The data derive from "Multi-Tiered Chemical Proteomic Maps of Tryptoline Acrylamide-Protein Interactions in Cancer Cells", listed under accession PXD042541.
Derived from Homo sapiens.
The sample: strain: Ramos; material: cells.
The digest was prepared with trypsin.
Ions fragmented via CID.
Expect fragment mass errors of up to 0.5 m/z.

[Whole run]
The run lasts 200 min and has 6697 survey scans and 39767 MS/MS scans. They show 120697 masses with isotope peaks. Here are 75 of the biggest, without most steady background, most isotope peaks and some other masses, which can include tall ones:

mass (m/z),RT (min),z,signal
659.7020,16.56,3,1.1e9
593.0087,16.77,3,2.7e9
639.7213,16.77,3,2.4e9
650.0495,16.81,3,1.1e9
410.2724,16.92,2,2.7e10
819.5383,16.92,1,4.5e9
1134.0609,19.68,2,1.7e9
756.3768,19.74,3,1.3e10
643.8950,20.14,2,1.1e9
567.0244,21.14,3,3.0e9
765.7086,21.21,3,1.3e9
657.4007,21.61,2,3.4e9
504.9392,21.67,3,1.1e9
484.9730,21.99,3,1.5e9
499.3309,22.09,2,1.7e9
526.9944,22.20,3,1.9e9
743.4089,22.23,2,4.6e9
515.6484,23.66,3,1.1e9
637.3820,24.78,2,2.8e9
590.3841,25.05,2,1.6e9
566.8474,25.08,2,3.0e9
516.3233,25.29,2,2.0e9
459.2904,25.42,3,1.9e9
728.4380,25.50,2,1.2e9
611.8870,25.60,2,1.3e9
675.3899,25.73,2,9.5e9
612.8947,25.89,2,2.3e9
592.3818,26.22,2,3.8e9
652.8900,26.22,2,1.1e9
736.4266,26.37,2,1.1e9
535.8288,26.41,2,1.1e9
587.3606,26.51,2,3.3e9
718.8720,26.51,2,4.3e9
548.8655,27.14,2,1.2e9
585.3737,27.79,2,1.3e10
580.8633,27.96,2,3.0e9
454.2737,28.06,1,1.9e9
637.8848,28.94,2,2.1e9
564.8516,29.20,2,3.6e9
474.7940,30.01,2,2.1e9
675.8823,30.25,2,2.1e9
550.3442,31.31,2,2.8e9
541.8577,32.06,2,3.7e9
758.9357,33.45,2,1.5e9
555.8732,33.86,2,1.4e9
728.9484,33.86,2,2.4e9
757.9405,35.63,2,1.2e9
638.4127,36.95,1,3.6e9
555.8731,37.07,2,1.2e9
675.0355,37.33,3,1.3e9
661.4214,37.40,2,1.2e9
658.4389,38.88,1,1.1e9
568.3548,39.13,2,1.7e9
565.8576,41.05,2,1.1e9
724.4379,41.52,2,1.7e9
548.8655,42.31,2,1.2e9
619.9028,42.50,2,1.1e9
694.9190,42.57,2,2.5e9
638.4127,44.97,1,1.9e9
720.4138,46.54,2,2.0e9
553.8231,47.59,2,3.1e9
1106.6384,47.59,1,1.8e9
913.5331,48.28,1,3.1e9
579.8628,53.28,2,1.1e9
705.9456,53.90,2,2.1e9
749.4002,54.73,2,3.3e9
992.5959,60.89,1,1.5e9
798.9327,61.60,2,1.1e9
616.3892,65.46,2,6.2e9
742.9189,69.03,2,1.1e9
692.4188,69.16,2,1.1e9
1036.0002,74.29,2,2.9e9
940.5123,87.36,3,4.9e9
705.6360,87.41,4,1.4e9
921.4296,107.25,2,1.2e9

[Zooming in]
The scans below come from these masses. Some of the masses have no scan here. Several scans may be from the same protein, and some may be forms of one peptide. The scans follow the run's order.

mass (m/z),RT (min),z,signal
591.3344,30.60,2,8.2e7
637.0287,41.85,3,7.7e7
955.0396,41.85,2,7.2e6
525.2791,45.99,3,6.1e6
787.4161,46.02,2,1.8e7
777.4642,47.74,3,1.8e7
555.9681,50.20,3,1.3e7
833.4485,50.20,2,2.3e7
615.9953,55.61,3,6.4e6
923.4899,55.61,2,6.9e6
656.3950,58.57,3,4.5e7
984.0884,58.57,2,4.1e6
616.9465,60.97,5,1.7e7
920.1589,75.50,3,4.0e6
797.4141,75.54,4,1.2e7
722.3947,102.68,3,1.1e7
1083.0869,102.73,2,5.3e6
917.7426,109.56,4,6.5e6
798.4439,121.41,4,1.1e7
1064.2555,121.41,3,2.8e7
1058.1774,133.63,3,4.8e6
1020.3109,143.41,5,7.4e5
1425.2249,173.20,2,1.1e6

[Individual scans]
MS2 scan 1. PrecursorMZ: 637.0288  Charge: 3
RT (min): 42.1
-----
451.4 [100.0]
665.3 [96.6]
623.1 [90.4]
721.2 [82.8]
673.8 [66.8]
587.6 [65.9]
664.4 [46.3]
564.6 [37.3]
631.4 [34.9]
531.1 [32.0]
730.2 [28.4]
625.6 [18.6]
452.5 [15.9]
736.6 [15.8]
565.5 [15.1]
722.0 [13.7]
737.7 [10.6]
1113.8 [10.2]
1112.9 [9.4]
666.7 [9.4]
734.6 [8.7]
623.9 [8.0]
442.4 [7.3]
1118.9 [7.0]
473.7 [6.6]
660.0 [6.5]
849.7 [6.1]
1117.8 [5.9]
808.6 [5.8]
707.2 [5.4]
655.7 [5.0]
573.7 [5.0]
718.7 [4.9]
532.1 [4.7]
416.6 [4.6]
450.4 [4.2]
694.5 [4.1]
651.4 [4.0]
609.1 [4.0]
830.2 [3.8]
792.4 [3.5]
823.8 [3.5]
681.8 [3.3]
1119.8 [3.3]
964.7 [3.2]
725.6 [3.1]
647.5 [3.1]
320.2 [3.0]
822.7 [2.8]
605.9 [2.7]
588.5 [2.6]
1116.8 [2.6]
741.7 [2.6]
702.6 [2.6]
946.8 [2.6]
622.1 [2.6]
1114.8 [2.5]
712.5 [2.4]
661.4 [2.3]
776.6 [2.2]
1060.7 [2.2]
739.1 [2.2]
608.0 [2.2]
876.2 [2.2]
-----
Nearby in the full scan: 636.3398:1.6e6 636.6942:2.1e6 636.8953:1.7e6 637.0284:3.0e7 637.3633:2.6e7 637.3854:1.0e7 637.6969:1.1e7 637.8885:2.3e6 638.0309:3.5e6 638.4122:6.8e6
Assigned peaks:
451.4	y1+ +K(+304.21)
736.6	y4+ +ATL
849.7	y5+ +L
964.7	y6+ +D
734.6	y10++
442.4	b1+ +(+304.21)-H
1060.7	b6+
531.1	b6++
587.6	b7++ +L
623.1	b8++ +A
673.8	b9++ +T
730.2	b10++ +L
647.5	y3-H2O+
664.4	b9-H2O++
721.2	b10-H2O++
564.6	y2+ or y7++
631.4	parent-H2O+++
452.5	y1+ 13C
Putative peptide: (+304.21)-HPENYDLATLK(+304.21) (prob. 99%)
Protein: General transcription factor II-I (GTF2I, P78347) (or a close relative)

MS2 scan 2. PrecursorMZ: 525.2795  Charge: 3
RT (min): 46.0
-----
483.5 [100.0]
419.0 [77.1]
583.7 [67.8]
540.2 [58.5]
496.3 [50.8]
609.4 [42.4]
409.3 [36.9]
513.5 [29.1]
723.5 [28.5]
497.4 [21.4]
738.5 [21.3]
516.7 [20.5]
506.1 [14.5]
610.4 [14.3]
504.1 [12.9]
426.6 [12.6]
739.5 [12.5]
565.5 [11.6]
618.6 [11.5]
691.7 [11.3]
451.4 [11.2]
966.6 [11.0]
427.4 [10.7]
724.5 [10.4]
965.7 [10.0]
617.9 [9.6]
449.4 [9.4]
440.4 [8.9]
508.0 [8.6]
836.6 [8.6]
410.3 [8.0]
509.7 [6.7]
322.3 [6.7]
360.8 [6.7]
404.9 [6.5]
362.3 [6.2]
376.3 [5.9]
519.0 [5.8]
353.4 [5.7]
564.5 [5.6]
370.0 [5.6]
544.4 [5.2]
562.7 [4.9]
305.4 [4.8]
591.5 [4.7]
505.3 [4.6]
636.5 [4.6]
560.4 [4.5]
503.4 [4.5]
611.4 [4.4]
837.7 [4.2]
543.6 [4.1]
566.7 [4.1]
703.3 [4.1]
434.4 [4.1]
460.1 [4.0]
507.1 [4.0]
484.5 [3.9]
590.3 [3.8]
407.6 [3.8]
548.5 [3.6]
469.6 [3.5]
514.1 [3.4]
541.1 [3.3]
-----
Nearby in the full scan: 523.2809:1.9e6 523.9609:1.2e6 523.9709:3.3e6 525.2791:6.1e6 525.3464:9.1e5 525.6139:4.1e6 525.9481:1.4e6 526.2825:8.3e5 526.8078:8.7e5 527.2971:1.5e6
Assigned peaks:
322.3	y2+ +M(+15.99)R
409.3	y3+ +S
496.3	y4+ +S
609.4	y5+ +I
305.4	y5++
738.5	y6+ +E
370.0	y6++
426.6	y7++ +L
508.0	y8++ +Y
376.3	b1+ +(+304.21)-A
560.4	b3+ +PS
723.5	b4+ +Y
836.6	b5+ +L
419.0	b5++
965.7	b6+ +E
483.5	b6++
540.2	b7++ +I
583.7	b8++ +S
691.7	b10-H2O++
410.3	y3+ 13C
497.4	y4+ 13C
610.4	y5+ 13C
724.5	b4+ 13C
739.5	y6+ 13C
837.7	b5+ 13C
Putative peptide: (+304.21)-APSYLEISSM(+15.99)R (prob. 99%)
Protein: General transcription factor II-I (GTF2I, P78347)

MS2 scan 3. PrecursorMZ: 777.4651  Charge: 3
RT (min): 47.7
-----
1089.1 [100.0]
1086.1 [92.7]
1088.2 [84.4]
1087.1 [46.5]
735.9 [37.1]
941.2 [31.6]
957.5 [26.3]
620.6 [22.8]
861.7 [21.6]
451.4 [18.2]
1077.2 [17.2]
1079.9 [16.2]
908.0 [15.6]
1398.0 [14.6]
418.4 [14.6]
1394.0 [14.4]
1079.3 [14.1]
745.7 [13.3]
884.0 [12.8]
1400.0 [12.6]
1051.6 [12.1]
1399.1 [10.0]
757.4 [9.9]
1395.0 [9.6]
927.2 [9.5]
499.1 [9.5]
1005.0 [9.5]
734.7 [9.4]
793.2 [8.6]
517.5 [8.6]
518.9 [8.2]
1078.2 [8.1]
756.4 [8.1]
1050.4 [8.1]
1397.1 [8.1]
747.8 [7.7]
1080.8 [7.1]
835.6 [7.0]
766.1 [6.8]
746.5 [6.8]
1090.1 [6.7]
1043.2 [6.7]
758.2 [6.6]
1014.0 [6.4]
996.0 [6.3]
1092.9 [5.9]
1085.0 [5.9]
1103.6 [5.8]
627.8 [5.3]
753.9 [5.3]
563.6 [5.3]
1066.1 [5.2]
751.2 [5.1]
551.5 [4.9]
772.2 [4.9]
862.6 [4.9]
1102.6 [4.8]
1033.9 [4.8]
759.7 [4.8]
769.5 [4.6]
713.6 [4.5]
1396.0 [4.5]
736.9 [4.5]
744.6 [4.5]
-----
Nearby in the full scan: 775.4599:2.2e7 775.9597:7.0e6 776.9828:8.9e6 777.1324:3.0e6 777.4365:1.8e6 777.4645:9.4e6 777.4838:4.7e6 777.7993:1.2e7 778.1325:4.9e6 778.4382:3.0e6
Assigned peaks:
451.4	y1+ +K(+304.21)
884.0	y2+ +K(+304.21)
499.1	y3++ +L
563.6	y4++ +E
620.6	y5++ +N
735.9	y7++ +TE
793.2	y8++ +D
957.5	y11++ +VTQ
418.4	b1+ +(+304.21)-L
517.5	b2+ +V
861.7	b5+ +TQD
862.6	b5+ 13C
Putative peptide: (+304.21)-LVTQDTENELK(+304.21)K(+304.21) (prob. 99%)
Protein: Signal transducer and activator of transcription 5A (STAT5A, P42229) (or a close relative)

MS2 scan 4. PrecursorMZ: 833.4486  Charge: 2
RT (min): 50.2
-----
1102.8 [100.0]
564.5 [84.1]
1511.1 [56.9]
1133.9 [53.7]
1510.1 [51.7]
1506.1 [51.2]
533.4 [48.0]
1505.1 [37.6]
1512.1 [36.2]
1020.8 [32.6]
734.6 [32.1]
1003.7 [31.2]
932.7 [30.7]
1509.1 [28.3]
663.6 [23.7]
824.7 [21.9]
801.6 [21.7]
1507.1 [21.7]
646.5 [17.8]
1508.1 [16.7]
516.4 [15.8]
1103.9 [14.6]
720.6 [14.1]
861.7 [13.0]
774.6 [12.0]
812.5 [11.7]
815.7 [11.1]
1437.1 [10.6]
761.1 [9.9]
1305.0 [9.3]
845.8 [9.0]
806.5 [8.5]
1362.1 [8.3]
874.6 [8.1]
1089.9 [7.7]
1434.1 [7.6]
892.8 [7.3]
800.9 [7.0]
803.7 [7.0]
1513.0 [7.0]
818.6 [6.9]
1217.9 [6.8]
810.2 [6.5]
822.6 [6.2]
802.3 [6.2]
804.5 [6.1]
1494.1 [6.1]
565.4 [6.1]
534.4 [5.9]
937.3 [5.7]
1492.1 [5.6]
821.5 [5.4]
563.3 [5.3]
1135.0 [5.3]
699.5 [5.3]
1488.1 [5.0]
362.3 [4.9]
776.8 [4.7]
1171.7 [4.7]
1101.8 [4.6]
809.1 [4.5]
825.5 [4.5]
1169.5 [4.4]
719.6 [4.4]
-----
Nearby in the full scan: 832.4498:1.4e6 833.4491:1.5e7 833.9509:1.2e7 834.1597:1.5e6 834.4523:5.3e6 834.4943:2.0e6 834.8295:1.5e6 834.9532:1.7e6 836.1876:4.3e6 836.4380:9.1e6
Assigned peaks:
533.4	y4+
646.5	y5+ +L
774.6	y6+ +Q
845.8	y7+ +A
932.7	y8+ +S
1003.7	y9+ +A
1102.8	y10+ +V
1217.9	y11+ +D
1305.0	y12+ +S
362.3	b1+ +(+304.21)-G
564.5	b3+ +SD
663.6	b4+ +V
734.6	b5+ +A
821.5	b6+ +S
892.8	b7+ +A
1020.8	b8+ +Q
1133.9	b9+ +L
1492.1	b12+ +PNF
516.4	y4-NH3+
803.7	b6-H2O+
874.6	b7-H2O+
824.7	parent-H2O++
534.4	y4+ 13C
565.4	b3+ 13C
1103.9	y10+ 13C
1135.0	b9+ 13C
Putative peptide: (+304.21)-GSDVASAQLPNFR (prob. 99%)
Protein: 28S rRNA (uridine-N(3))-methyltransferase (SPOUT1, Q5T280)

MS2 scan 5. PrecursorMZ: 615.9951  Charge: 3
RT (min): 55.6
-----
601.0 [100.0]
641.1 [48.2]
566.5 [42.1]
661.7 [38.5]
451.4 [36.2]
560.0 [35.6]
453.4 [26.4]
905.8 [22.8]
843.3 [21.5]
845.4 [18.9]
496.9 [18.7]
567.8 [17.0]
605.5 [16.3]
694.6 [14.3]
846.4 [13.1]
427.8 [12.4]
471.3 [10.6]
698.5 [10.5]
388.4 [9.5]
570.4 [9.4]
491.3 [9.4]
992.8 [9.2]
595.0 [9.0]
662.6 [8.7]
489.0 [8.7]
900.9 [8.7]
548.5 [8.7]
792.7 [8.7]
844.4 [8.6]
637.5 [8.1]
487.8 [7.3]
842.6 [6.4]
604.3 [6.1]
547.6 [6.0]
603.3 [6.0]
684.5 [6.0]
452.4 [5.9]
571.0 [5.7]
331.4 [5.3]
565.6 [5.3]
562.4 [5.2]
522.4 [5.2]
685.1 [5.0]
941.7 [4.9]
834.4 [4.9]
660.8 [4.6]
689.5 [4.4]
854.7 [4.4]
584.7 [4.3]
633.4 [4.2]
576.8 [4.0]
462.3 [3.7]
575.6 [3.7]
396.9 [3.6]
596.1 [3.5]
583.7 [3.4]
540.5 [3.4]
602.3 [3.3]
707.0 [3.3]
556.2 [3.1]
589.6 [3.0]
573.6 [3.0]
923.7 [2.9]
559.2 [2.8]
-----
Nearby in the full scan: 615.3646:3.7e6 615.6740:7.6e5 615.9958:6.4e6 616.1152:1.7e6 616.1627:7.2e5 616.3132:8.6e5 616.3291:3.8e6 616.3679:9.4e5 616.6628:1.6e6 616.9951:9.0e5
Assigned peaks:
451.4	y1+ +K(+304.21)
566.5	y2+ +D
637.5	y3+ +A
694.6	y4+ +G
854.7	y5+ +C(+57.02)
427.8	y5++
941.7	y6+ +S
471.3	y6++
661.7	b3+ +(+304.21)-DIQ
792.7	b4+ +M
905.8	b5+ +I
453.4	b5++
992.8	b6+ +S
496.9	b6++
605.5	b8++ +C(+57.02)G
641.1	b9++ +A
698.5	b10++ +D
548.5	y2-H2O+
452.4	y1+ 13C
662.6	b3+ 13C
Putative peptide: (+304.21)-DIQMISC(+57.02)GADK(+304.21) (prob. 99%)
Protein: WD repeat-containing protein 62 (WDR62, O43379)

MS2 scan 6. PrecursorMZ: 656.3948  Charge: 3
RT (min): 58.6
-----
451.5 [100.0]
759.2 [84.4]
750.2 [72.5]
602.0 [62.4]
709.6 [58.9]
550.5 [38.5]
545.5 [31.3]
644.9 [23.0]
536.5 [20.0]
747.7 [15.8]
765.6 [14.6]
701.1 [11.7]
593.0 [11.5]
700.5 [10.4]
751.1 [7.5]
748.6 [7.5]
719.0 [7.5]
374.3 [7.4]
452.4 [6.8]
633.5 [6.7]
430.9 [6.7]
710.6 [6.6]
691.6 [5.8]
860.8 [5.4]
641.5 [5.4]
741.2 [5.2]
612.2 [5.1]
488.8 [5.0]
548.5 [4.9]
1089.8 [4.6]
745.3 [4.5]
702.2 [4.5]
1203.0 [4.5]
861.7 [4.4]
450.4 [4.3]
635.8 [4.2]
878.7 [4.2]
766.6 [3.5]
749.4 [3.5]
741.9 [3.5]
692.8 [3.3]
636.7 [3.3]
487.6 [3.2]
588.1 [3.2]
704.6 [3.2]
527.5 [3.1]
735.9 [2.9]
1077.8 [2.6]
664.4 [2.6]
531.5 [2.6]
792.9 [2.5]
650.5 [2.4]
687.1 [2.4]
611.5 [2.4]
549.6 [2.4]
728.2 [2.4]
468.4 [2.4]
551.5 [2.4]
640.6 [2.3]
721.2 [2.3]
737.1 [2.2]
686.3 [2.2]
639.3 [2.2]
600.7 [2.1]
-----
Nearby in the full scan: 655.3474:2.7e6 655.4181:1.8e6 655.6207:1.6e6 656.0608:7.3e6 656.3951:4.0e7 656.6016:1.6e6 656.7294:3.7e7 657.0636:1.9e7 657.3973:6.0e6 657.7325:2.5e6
Assigned peaks:
451.5	y1+ +K(+304.21)
550.5	y2+ +V
765.6	y4+ +NT
878.7	y5+ +L
611.5	y8++ +ETL
548.5	b2+ +DK(+304.21)
1089.8	b7+
545.5	b7++
602.0	b8++ +L
709.6	b10++ +NT
759.2	b11++ +V
633.5	y3-H2O+
747.7	y4-H2O+
531.5	b2-NH3+
536.5	b7-H2O++
593.0	b8-H2O++
700.5	b10-H2O++
750.2	b11-H2O++
452.4	y1+ 13C
549.6	b2+ 13C
551.5	y2+ 13C
766.6	y4+ 13C
Putative peptide: DK(+304.21)PTETLLNTVK(+304.21) (prob. 99%)
Protein: Spermatid perinuclear RNA-binding protein (STRBP, Q96SI9)

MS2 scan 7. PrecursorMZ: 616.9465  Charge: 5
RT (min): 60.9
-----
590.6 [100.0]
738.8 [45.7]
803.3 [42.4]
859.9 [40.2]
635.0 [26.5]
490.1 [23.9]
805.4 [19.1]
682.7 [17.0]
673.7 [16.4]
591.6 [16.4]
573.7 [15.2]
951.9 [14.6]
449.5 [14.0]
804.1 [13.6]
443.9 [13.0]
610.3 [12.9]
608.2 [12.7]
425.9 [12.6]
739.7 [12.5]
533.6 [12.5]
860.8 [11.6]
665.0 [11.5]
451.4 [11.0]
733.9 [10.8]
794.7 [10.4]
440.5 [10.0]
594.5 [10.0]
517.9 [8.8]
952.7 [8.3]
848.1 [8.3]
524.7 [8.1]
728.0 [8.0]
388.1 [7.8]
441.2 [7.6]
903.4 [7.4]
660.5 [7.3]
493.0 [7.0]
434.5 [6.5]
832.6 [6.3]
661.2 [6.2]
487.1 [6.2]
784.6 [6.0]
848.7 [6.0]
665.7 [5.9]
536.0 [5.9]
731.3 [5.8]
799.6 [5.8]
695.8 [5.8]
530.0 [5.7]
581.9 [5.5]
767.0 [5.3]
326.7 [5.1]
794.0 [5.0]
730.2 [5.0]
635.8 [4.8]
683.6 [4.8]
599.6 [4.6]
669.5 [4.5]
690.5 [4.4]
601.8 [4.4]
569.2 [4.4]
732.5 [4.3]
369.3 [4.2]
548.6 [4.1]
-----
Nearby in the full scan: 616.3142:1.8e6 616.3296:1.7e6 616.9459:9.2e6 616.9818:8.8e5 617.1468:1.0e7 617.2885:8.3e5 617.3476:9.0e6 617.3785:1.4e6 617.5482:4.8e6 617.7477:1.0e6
Assigned peaks:
441.2	y3+ +HER
669.5	y5+ +EV
660.5	y11++
803.3	y14++ +EGV
859.9	y15++ +L
951.9	y17++ +PS
425.9	b2++ +(+304.21)-K(+304.21)L
490.1	b3++ +Q
533.6	b4++ +S
590.6	b5++ +N
682.7	b7++ +PS
848.1	b18+++
738.8	y13++ or b8++
Putative peptide: (+304.21)-K(+304.21)LQSNPSLEGVSHVIVDEVHER (prob. 99%)
Protein: ATP-dependent RNA helicase DHX30 (DHX30, Q7L2E3)

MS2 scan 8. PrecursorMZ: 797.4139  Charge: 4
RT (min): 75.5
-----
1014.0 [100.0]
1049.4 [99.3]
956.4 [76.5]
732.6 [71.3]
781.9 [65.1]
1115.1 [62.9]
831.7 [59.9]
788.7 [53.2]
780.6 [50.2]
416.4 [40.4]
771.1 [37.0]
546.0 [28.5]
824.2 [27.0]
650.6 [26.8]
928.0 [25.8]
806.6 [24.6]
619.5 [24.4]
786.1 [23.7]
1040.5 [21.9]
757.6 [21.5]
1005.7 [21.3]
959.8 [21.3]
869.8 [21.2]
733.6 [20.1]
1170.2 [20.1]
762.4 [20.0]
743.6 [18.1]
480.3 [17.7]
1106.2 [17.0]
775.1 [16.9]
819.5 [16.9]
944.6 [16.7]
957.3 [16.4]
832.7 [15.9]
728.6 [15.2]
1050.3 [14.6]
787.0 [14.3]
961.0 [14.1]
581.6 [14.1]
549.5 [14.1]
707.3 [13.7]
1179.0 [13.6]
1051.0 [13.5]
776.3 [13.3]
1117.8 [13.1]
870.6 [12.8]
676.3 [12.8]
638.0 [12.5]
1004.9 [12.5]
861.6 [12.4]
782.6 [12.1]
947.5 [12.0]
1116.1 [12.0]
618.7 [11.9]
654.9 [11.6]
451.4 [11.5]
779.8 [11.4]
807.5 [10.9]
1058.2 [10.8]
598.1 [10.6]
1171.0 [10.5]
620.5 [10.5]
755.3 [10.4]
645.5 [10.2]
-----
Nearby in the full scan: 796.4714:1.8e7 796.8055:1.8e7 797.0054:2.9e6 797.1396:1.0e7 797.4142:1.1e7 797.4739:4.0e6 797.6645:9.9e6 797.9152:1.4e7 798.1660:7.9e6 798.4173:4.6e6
Assigned peaks:
451.4	y1+ +K(+304.21)
645.5	y3+ +GH
650.6	y9++
707.3	y10++ +L
771.1	y11++ +Q
806.6	y12++ +A
956.4	y15++ +GNQ
1014.0	y16++ +D
1049.4	y17++ +A
1179.0	y19++ +QM
619.5	b3+ +(+304.21)-ENA
732.6	b4+ +L
831.7	b5+ +V
416.4	b5++
959.8	b6+ +Q
788.7	b12++
824.2	b13++ +A
944.6	b15++ +QL
620.5	b3+ 13C
733.6	b4+ 13C
832.7	b5+ 13C
961.0	b6+ 13C
Putative peptide: (+304.21)-ENALVQMADGNQAQLAMSHLN(+0.98)GHK(+304.21) (prob. 90%)
Protein: Polypyrimidine tract-binding protein 1 (PTBP1, P26599)

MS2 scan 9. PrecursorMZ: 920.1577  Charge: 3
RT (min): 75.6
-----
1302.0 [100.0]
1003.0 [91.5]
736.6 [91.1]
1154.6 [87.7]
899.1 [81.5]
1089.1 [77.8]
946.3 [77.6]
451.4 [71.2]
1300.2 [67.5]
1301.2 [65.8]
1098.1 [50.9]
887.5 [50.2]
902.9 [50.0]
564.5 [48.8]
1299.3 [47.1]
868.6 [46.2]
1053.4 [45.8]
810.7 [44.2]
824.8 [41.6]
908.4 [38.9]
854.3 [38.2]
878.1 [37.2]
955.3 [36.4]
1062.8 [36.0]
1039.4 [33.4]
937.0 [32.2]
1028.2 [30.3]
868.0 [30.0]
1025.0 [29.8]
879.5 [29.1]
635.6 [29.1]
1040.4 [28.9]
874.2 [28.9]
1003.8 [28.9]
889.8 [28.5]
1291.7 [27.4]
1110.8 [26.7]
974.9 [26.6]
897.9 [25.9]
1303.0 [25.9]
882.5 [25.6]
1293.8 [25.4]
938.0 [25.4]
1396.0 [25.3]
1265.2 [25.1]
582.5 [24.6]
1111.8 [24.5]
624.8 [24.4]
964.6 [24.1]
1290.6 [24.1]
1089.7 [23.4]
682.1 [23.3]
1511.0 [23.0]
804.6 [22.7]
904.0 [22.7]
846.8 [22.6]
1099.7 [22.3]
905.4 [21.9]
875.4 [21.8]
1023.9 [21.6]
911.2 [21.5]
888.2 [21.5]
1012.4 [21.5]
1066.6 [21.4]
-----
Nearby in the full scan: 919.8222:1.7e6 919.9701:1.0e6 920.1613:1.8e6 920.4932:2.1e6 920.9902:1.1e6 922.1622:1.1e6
Assigned peaks:
451.4	y1+ +K(+304.21)
564.5	y2+ +I
635.6	y3+ +A
736.6	y4+ +T
1023.9	y7+ +SSI
1110.8	y8+ +S
624.8	y9++ +H
682.1	y10++ +D
846.8	y13++ +TLD
1089.1	y17++
582.5	b2+ +(+304.21)-NY
810.7	b4+ +N(+0.98)L
824.8	b11++
868.6	b12++ +S
955.3	b14++ +SS
1012.4	b15++ +I
1062.8	b16++ +T
1098.1	b17++ +A
1154.6	b18++ +I
Putative peptide: (+304.21)-NYN(+0.98)LEQTLDDHSSSITAIK(+304.21) (prob. 50%); (+304.21)-NYNLEQTLDDHSSSITAIK(+304.21) isolated at M+1 (prob. 20%); (+304.21)-N(+0.98)YNLEQTLDDHSSSITAIK(+304.21) (prob. 15%)
Protein: WD repeat-containing protein 62 (WDR62, O43379)

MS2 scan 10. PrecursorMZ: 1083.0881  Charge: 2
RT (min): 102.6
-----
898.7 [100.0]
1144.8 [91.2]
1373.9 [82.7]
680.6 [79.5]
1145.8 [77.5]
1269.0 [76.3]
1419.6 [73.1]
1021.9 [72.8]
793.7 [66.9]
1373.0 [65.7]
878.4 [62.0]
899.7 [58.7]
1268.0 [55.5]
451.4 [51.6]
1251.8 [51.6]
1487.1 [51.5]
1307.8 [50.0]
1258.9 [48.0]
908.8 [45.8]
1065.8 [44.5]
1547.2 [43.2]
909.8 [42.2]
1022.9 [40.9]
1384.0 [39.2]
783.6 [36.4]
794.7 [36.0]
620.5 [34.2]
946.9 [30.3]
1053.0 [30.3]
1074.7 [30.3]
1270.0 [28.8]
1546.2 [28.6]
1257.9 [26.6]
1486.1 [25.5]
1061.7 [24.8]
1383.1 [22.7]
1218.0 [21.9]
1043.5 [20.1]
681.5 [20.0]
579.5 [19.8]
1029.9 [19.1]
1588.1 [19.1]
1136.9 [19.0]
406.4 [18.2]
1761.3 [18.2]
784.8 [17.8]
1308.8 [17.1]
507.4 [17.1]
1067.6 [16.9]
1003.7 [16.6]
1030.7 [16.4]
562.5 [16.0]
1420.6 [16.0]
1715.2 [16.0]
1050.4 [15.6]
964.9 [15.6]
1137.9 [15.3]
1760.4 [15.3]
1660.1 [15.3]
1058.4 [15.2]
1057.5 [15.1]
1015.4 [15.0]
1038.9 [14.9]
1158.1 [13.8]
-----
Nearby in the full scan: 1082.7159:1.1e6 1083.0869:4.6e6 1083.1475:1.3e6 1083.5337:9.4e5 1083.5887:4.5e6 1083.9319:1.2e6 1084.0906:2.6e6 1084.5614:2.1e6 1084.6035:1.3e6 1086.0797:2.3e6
Assigned peaks:
451.4	y1+ +K(+304.21)
579.5	y2+ +Q
680.6	y3+ +T
793.7	y4+ +I
908.8	y5+ +D
1021.9	y6+ +I
1136.9	y7+ +D
1268.0	y8+ +M
1383.1	y9+ +D
1546.2	y10+ +Y
406.4	b1+ +(+304.21)-T
507.4	b2+ +T
620.5	b3+ +L
783.6	b4+ +Y
898.7	b5+ +D
1144.8	b7+ +MD
1257.9	b8+ +I
1373.0	b9+ +D
1486.1	b10+ +I
1715.2	b12+ +TQ
562.5	y2-NH3+
681.5	y3+ 13C
794.7	y4+ 13C
899.7	b5+ 13C
1022.9	y6+ 13C
1137.9	y7+ 13C
1145.8	b7+ 13C
Putative peptide: (+304.21)-TTLYDMDIDITQK(+304.21) (prob. 99%)
Protein: WD repeat-containing protein 62 (WDR62, O43379)

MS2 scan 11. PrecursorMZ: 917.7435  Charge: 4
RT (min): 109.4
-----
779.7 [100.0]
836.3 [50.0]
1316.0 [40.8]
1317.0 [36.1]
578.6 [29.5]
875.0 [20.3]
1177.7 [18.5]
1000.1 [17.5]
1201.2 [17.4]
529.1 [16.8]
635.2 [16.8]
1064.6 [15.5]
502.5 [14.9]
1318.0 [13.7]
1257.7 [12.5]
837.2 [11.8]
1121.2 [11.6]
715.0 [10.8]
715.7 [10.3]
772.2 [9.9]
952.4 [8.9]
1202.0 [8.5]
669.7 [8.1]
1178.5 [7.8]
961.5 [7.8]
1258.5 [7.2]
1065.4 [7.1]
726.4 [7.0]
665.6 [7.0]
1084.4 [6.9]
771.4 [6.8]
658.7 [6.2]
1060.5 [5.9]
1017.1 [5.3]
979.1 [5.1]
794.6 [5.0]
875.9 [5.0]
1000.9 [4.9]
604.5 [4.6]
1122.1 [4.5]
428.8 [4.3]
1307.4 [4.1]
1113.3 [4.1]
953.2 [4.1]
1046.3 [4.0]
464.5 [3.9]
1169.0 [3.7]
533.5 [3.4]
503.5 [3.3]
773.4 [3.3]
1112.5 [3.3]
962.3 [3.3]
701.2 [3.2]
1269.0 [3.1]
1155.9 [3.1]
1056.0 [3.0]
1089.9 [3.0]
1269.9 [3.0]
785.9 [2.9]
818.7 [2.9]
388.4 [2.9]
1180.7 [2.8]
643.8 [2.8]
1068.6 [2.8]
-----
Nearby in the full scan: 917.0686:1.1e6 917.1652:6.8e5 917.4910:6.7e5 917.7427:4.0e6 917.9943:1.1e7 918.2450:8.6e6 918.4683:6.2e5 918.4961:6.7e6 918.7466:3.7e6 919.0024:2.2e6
Assigned peaks:
1316.0	y13+
875.0	y14++ +K(+304.21)
533.5	b2+ +(+304.21)-VE
428.8	b5++ +AHD
529.1	b7++ +AE
578.6	b8++ +V
635.2	b9++ +L
715.0	b10++ +C(+57.02)
771.4	b11++ +L
836.3	b12++ +E
1317.0	y13+ 13C
Putative peptide: (+304.21)-VEAHDAEVLC(+57.02)LEYSK(+304.21)PETGLTLLASASR (prob. 99%)
Protein: WD repeat-containing protein 62 (WDR62, O43379)

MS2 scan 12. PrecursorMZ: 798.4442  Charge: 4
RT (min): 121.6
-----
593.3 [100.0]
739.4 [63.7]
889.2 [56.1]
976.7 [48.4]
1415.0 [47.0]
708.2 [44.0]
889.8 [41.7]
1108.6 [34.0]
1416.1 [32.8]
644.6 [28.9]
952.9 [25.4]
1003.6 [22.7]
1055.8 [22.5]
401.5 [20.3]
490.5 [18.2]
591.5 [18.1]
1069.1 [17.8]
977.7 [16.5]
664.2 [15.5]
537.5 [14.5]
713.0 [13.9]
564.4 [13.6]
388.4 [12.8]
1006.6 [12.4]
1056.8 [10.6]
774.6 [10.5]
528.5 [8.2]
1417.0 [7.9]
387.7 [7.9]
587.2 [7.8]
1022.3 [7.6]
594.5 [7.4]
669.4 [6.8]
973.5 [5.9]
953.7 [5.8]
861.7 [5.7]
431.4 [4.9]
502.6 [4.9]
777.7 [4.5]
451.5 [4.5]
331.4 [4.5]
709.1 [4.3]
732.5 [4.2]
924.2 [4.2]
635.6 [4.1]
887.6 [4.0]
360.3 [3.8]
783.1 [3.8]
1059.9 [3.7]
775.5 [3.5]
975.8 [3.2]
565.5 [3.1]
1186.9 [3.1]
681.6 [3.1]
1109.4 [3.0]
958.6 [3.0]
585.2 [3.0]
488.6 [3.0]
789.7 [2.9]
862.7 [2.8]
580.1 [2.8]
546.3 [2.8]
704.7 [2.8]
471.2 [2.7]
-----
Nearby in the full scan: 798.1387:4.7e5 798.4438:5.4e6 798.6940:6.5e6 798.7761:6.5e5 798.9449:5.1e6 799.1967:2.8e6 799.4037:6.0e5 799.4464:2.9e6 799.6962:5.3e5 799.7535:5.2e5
Assigned peaks:
732.5	y6+
1055.8	y9+ +PLL
528.5	y9++
1415.0	y12+ +PYV
708.2	y12++
924.2	y13++ +K(+304.21)
952.9	y14++ +G
1108.6	y17++ +PIT
739.4	y17+++
564.4	b3+ +(+304.21)-DSG
774.6	b5+ +PL
861.7	b6+ +S
976.7	b7+ +D
537.5	b8++ +P
1186.9	b9+ +I
889.2	b12++ +TGK(+304.21)
565.5	b3+ 13C
775.5	b5+ 13C
862.7	b6+ 13C
977.7	b7+ 13C
1056.8	y9+ 13C
1416.1	y12+ 13C
Putative peptide: (+304.21)-DSGPLSDPITGK(+304.21)PYVPLLEAEEVR (prob. 99%)
Protein: ATP-dependent RNA helicase DHX30 (DHX30, Q7L2E3)

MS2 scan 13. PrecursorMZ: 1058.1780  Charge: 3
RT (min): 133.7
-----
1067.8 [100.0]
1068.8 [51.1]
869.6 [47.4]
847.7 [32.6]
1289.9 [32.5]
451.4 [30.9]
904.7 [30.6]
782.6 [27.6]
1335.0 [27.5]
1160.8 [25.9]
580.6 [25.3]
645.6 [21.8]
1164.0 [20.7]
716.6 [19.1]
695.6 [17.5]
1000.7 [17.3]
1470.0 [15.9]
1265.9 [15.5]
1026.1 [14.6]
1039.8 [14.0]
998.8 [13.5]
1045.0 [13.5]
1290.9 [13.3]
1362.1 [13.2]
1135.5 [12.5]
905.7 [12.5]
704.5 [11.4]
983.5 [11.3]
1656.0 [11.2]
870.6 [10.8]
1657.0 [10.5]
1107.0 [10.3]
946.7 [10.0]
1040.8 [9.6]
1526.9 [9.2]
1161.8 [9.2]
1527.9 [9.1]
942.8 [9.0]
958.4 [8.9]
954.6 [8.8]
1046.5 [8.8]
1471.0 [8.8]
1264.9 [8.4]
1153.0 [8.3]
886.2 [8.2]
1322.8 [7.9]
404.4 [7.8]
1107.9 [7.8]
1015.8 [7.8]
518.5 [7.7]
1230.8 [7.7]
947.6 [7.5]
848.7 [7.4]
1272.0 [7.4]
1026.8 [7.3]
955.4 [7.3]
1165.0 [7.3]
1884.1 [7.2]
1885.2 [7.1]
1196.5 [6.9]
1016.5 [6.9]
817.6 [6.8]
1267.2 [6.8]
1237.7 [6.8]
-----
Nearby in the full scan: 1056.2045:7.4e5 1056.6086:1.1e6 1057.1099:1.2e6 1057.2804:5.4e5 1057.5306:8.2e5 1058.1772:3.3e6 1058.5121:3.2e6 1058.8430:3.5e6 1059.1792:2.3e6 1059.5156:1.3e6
Assigned peaks:
451.4	y1+ +K(+304.21)
580.6	y2+ +E
695.6	y3+ +D
782.6	y4+ +S
869.6	y5+ +S
1000.7	y6+ +M
1160.8	y7+ +C(+57.02)
1289.9	y8+ +E
954.6	y14++
1164.0	y18++
1264.9	y20++ +AM
404.4	b1+ +(+304.21)-V
716.6	b4+ +LQA
847.7	b5+ +M
904.7	b6+ +G
1067.8	b7+ +Y
1265.9	b9+ +PT
1322.8	b10+ +G
1470.0	b11+ +F
1656.0	b13+ +DA
886.2	b14++ +D
1884.1	b15+ +I
942.8	b15++
1153.0	b18++ +EC(+57.02)M
1196.5	b19++ +S
1362.1	b22++ +SDE
1230.8	b20-H2O++
1039.8	a7+
645.6	b3+ or y8++
848.7	b5+ 13C
870.6	y5+ 13C
905.7	b6+ 13C
1068.8	b7+ 13C
1161.8	y7+ 13C
1290.9	y8+ 13C
1471.0	b11+ 13C
1657.0	b13+ 13C
1885.2	b15+ 13C
Putative peptide: (+304.21)-VLQAMGYPTGFDADIEC(+57.02)MSSDEK(+304.21) (prob. 99%)
Protein: Spermatid perinuclear RNA-binding protein (STRBP, Q96SI9)

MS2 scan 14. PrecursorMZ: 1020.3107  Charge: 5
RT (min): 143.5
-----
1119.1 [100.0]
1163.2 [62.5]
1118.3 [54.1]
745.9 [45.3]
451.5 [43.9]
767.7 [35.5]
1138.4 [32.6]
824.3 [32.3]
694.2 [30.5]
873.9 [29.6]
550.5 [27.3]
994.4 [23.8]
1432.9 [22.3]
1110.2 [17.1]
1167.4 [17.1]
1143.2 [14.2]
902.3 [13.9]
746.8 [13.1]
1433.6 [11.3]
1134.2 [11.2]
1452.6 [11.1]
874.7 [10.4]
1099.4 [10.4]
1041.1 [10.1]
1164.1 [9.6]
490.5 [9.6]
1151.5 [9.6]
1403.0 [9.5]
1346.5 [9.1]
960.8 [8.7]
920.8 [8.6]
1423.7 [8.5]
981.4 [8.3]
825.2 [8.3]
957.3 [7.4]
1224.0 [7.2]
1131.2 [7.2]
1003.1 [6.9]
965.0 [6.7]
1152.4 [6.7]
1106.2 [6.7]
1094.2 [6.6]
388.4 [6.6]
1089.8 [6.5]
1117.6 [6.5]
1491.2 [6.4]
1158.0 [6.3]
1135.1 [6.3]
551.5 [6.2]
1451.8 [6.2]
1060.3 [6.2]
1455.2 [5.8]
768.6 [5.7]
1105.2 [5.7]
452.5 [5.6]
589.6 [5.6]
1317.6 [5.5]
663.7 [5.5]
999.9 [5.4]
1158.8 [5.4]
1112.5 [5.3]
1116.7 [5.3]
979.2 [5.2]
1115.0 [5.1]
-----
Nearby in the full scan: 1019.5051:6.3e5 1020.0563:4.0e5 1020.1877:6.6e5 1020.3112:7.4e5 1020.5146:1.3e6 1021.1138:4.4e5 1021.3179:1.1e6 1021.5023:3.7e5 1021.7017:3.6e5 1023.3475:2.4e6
Assigned peaks:
451.5	y1+ +K(+304.21)
550.5	y2+ +V
663.7	y3+ +L
1099.4	y23+++
1151.5	y25+++ +VG
694.2	b9++
824.3	b11++ +FL
1118.3	b14++ or y24+++
452.5	y1+ 13C
551.5	y2+ 13C
Putative peptide: (+304.21)-QFSENIYEAFLVGK(+304.21)PSDC(+57.02)TLASAQC(+57.02)NEYSEEEELVK(+304.21) (prob. 90%)
Protein: ATP-dependent RNA helicase DHX30 (DHX30, Q7L2E3)

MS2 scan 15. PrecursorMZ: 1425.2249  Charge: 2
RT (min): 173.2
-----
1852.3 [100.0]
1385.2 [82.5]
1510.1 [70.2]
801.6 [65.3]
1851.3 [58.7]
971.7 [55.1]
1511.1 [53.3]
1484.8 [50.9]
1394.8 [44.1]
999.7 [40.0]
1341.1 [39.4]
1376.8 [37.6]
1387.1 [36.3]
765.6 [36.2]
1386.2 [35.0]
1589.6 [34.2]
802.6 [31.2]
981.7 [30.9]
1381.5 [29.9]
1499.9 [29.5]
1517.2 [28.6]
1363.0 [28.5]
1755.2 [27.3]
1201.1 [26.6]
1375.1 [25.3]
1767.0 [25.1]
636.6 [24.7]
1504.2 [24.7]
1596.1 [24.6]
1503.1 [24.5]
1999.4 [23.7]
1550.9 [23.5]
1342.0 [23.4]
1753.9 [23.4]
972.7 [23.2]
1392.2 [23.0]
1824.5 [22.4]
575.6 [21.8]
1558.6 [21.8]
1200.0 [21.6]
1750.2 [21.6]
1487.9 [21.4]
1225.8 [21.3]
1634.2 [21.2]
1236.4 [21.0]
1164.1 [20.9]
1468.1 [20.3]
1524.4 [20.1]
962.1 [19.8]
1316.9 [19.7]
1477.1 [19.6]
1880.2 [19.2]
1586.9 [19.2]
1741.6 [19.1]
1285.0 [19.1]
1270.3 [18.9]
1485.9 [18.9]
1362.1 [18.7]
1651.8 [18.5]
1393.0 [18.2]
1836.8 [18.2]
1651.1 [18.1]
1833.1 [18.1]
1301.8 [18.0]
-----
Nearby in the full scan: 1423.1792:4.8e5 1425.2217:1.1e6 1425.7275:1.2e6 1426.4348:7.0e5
Assigned peaks:
575.6	y5+
801.6	y7+ +PE
971.7	y9+ +GL
1200.0	y11+ +VE
1363.0	y12+ +Y
1510.1	y13+ +F
1753.9	y15+ +ED
1851.3	y16+ +P
636.6	b3+ +(+304.21)-ALF
765.6	b4+ +E
999.7	b6+ +SF
1225.8	b8+ +PE
1341.1	b9+ +D
1487.9	b10+ +F
1651.1	b11+ +Y
1750.2	b12+ +V
1833.1	y16-H2O+
981.7	b6-H2O+
802.6	y7+ 13C
972.7	y9+ 13C
1342.0	b9+ 13C
1511.1	y13+ 13C
Putative peptide: (+304.21)-ALFESFPEDFYVEGLPEGVPFR (prob. 99%)
Protein: General transcription factor II-I (GTF2I, P78347)

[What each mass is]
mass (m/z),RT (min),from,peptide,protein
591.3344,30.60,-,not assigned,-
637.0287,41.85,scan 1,(+304.21)-HPENYDLATLK(+304.21),GTF2I (or a close relative)
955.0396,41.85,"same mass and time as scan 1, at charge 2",(+304.21)-HPENYDLATLK(+304.21),GTF2I (or a close relative)
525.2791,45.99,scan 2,(+304.21)-APSYLEISSM(+15.99)R,GTF2I
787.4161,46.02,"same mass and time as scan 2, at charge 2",(+304.21)-APSYLEISSM(+15.99)R,GTF2I
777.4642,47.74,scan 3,(+304.21)-LVTQDTENELK(+304.21)K(+304.21),STAT5A (or a close relative)
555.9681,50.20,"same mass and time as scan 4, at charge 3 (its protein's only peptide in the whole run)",(+304.21)-GSDVASAQLPNFR,SPOUT1 (rests on one peptide)
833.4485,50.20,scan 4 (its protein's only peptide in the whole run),(+304.21)-GSDVASAQLPNFR,SPOUT1 (rests on one peptide)
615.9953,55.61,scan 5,(+304.21)-DIQMISC(+57.02)GADK(+304.21),WDR62
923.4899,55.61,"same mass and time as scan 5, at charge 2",(+304.21)-DIQMISC(+57.02)GADK(+304.21),WDR62
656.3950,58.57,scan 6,DK(+304.21)PTETLLNTVK(+304.21),STRBP
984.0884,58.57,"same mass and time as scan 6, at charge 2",DK(+304.21)PTETLLNTVK(+304.21),STRBP
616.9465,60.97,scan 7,(+304.21)-K(+304.21)LQSNPSLEGVSHVIVDEVHER,DHX30
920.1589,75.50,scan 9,(+304.21)-NYN(+0.98)LEQTLDDHSSSITAIK(+304.21) (uncertain),WDR62
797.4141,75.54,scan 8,(+304.21)-ENALVQMADGNQAQLAMSHLN(+0.98)GHK(+304.21),PTBP1
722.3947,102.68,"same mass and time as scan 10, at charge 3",(+304.21)-TTLYDMDIDITQK(+304.21),WDR62
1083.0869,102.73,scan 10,(+304.21)-TTLYDMDIDITQK(+304.21),WDR62
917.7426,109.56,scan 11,(+304.21)-VEAHDAEVLC(+57.02)LEYSK(+304.21)PETGLTLLASASR,WDR62
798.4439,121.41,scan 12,(+304.21)-DSGPLSDPITGK(+304.21)PYVPLLEAEEVR,DHX30
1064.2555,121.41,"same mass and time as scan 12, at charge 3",(+304.21)-DSGPLSDPITGK(+304.21)PYVPLLEAEEVR,DHX30
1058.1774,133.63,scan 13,(+304.21)-VLQAMGYPTGFDADIEC(+57.02)MSSDEK(+304.21),STRBP
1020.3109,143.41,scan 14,(+304.21)-QFSENIYEAFLVGK(+304.21)PSDC(+57.02)TLASAQC(+57.02)NEYSEEEELVK(+304.21),DHX30
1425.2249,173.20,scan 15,(+304.21)-ALFESFPEDFYVEGLPEGVPFR,GTF2I

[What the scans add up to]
- Scans 1, 2 and 15: 3 peptides of General transcription factor II-I (GTF2I, P78347). These scans cover residues 161-171, 760-781 and 917-927 of its 998 residues. 1 of the peptides could also come from a close relative.
- Scans 5, 9, 10 and 11: 4 peptides of WD repeat-containing protein 62 (WDR62, O43379). These scans cover residues 530-557, 569-587, 593-603 and 629-641 of its 1518 residues.
- Scans 6 and 13: 2 peptides of Spermatid perinuclear RNA-binding protein (STRBP, Q96SI9). These scans cover residues 111-122 and 447-469 of its 672 residues.
- Scans 7, 12 and 14: 3 peptides of ATP-dependent RNA helicase DHX30 (DHX30, Q7L2E3). These scans cover residues 389-412, 543-564 and 981-1016 of its 1194 residues.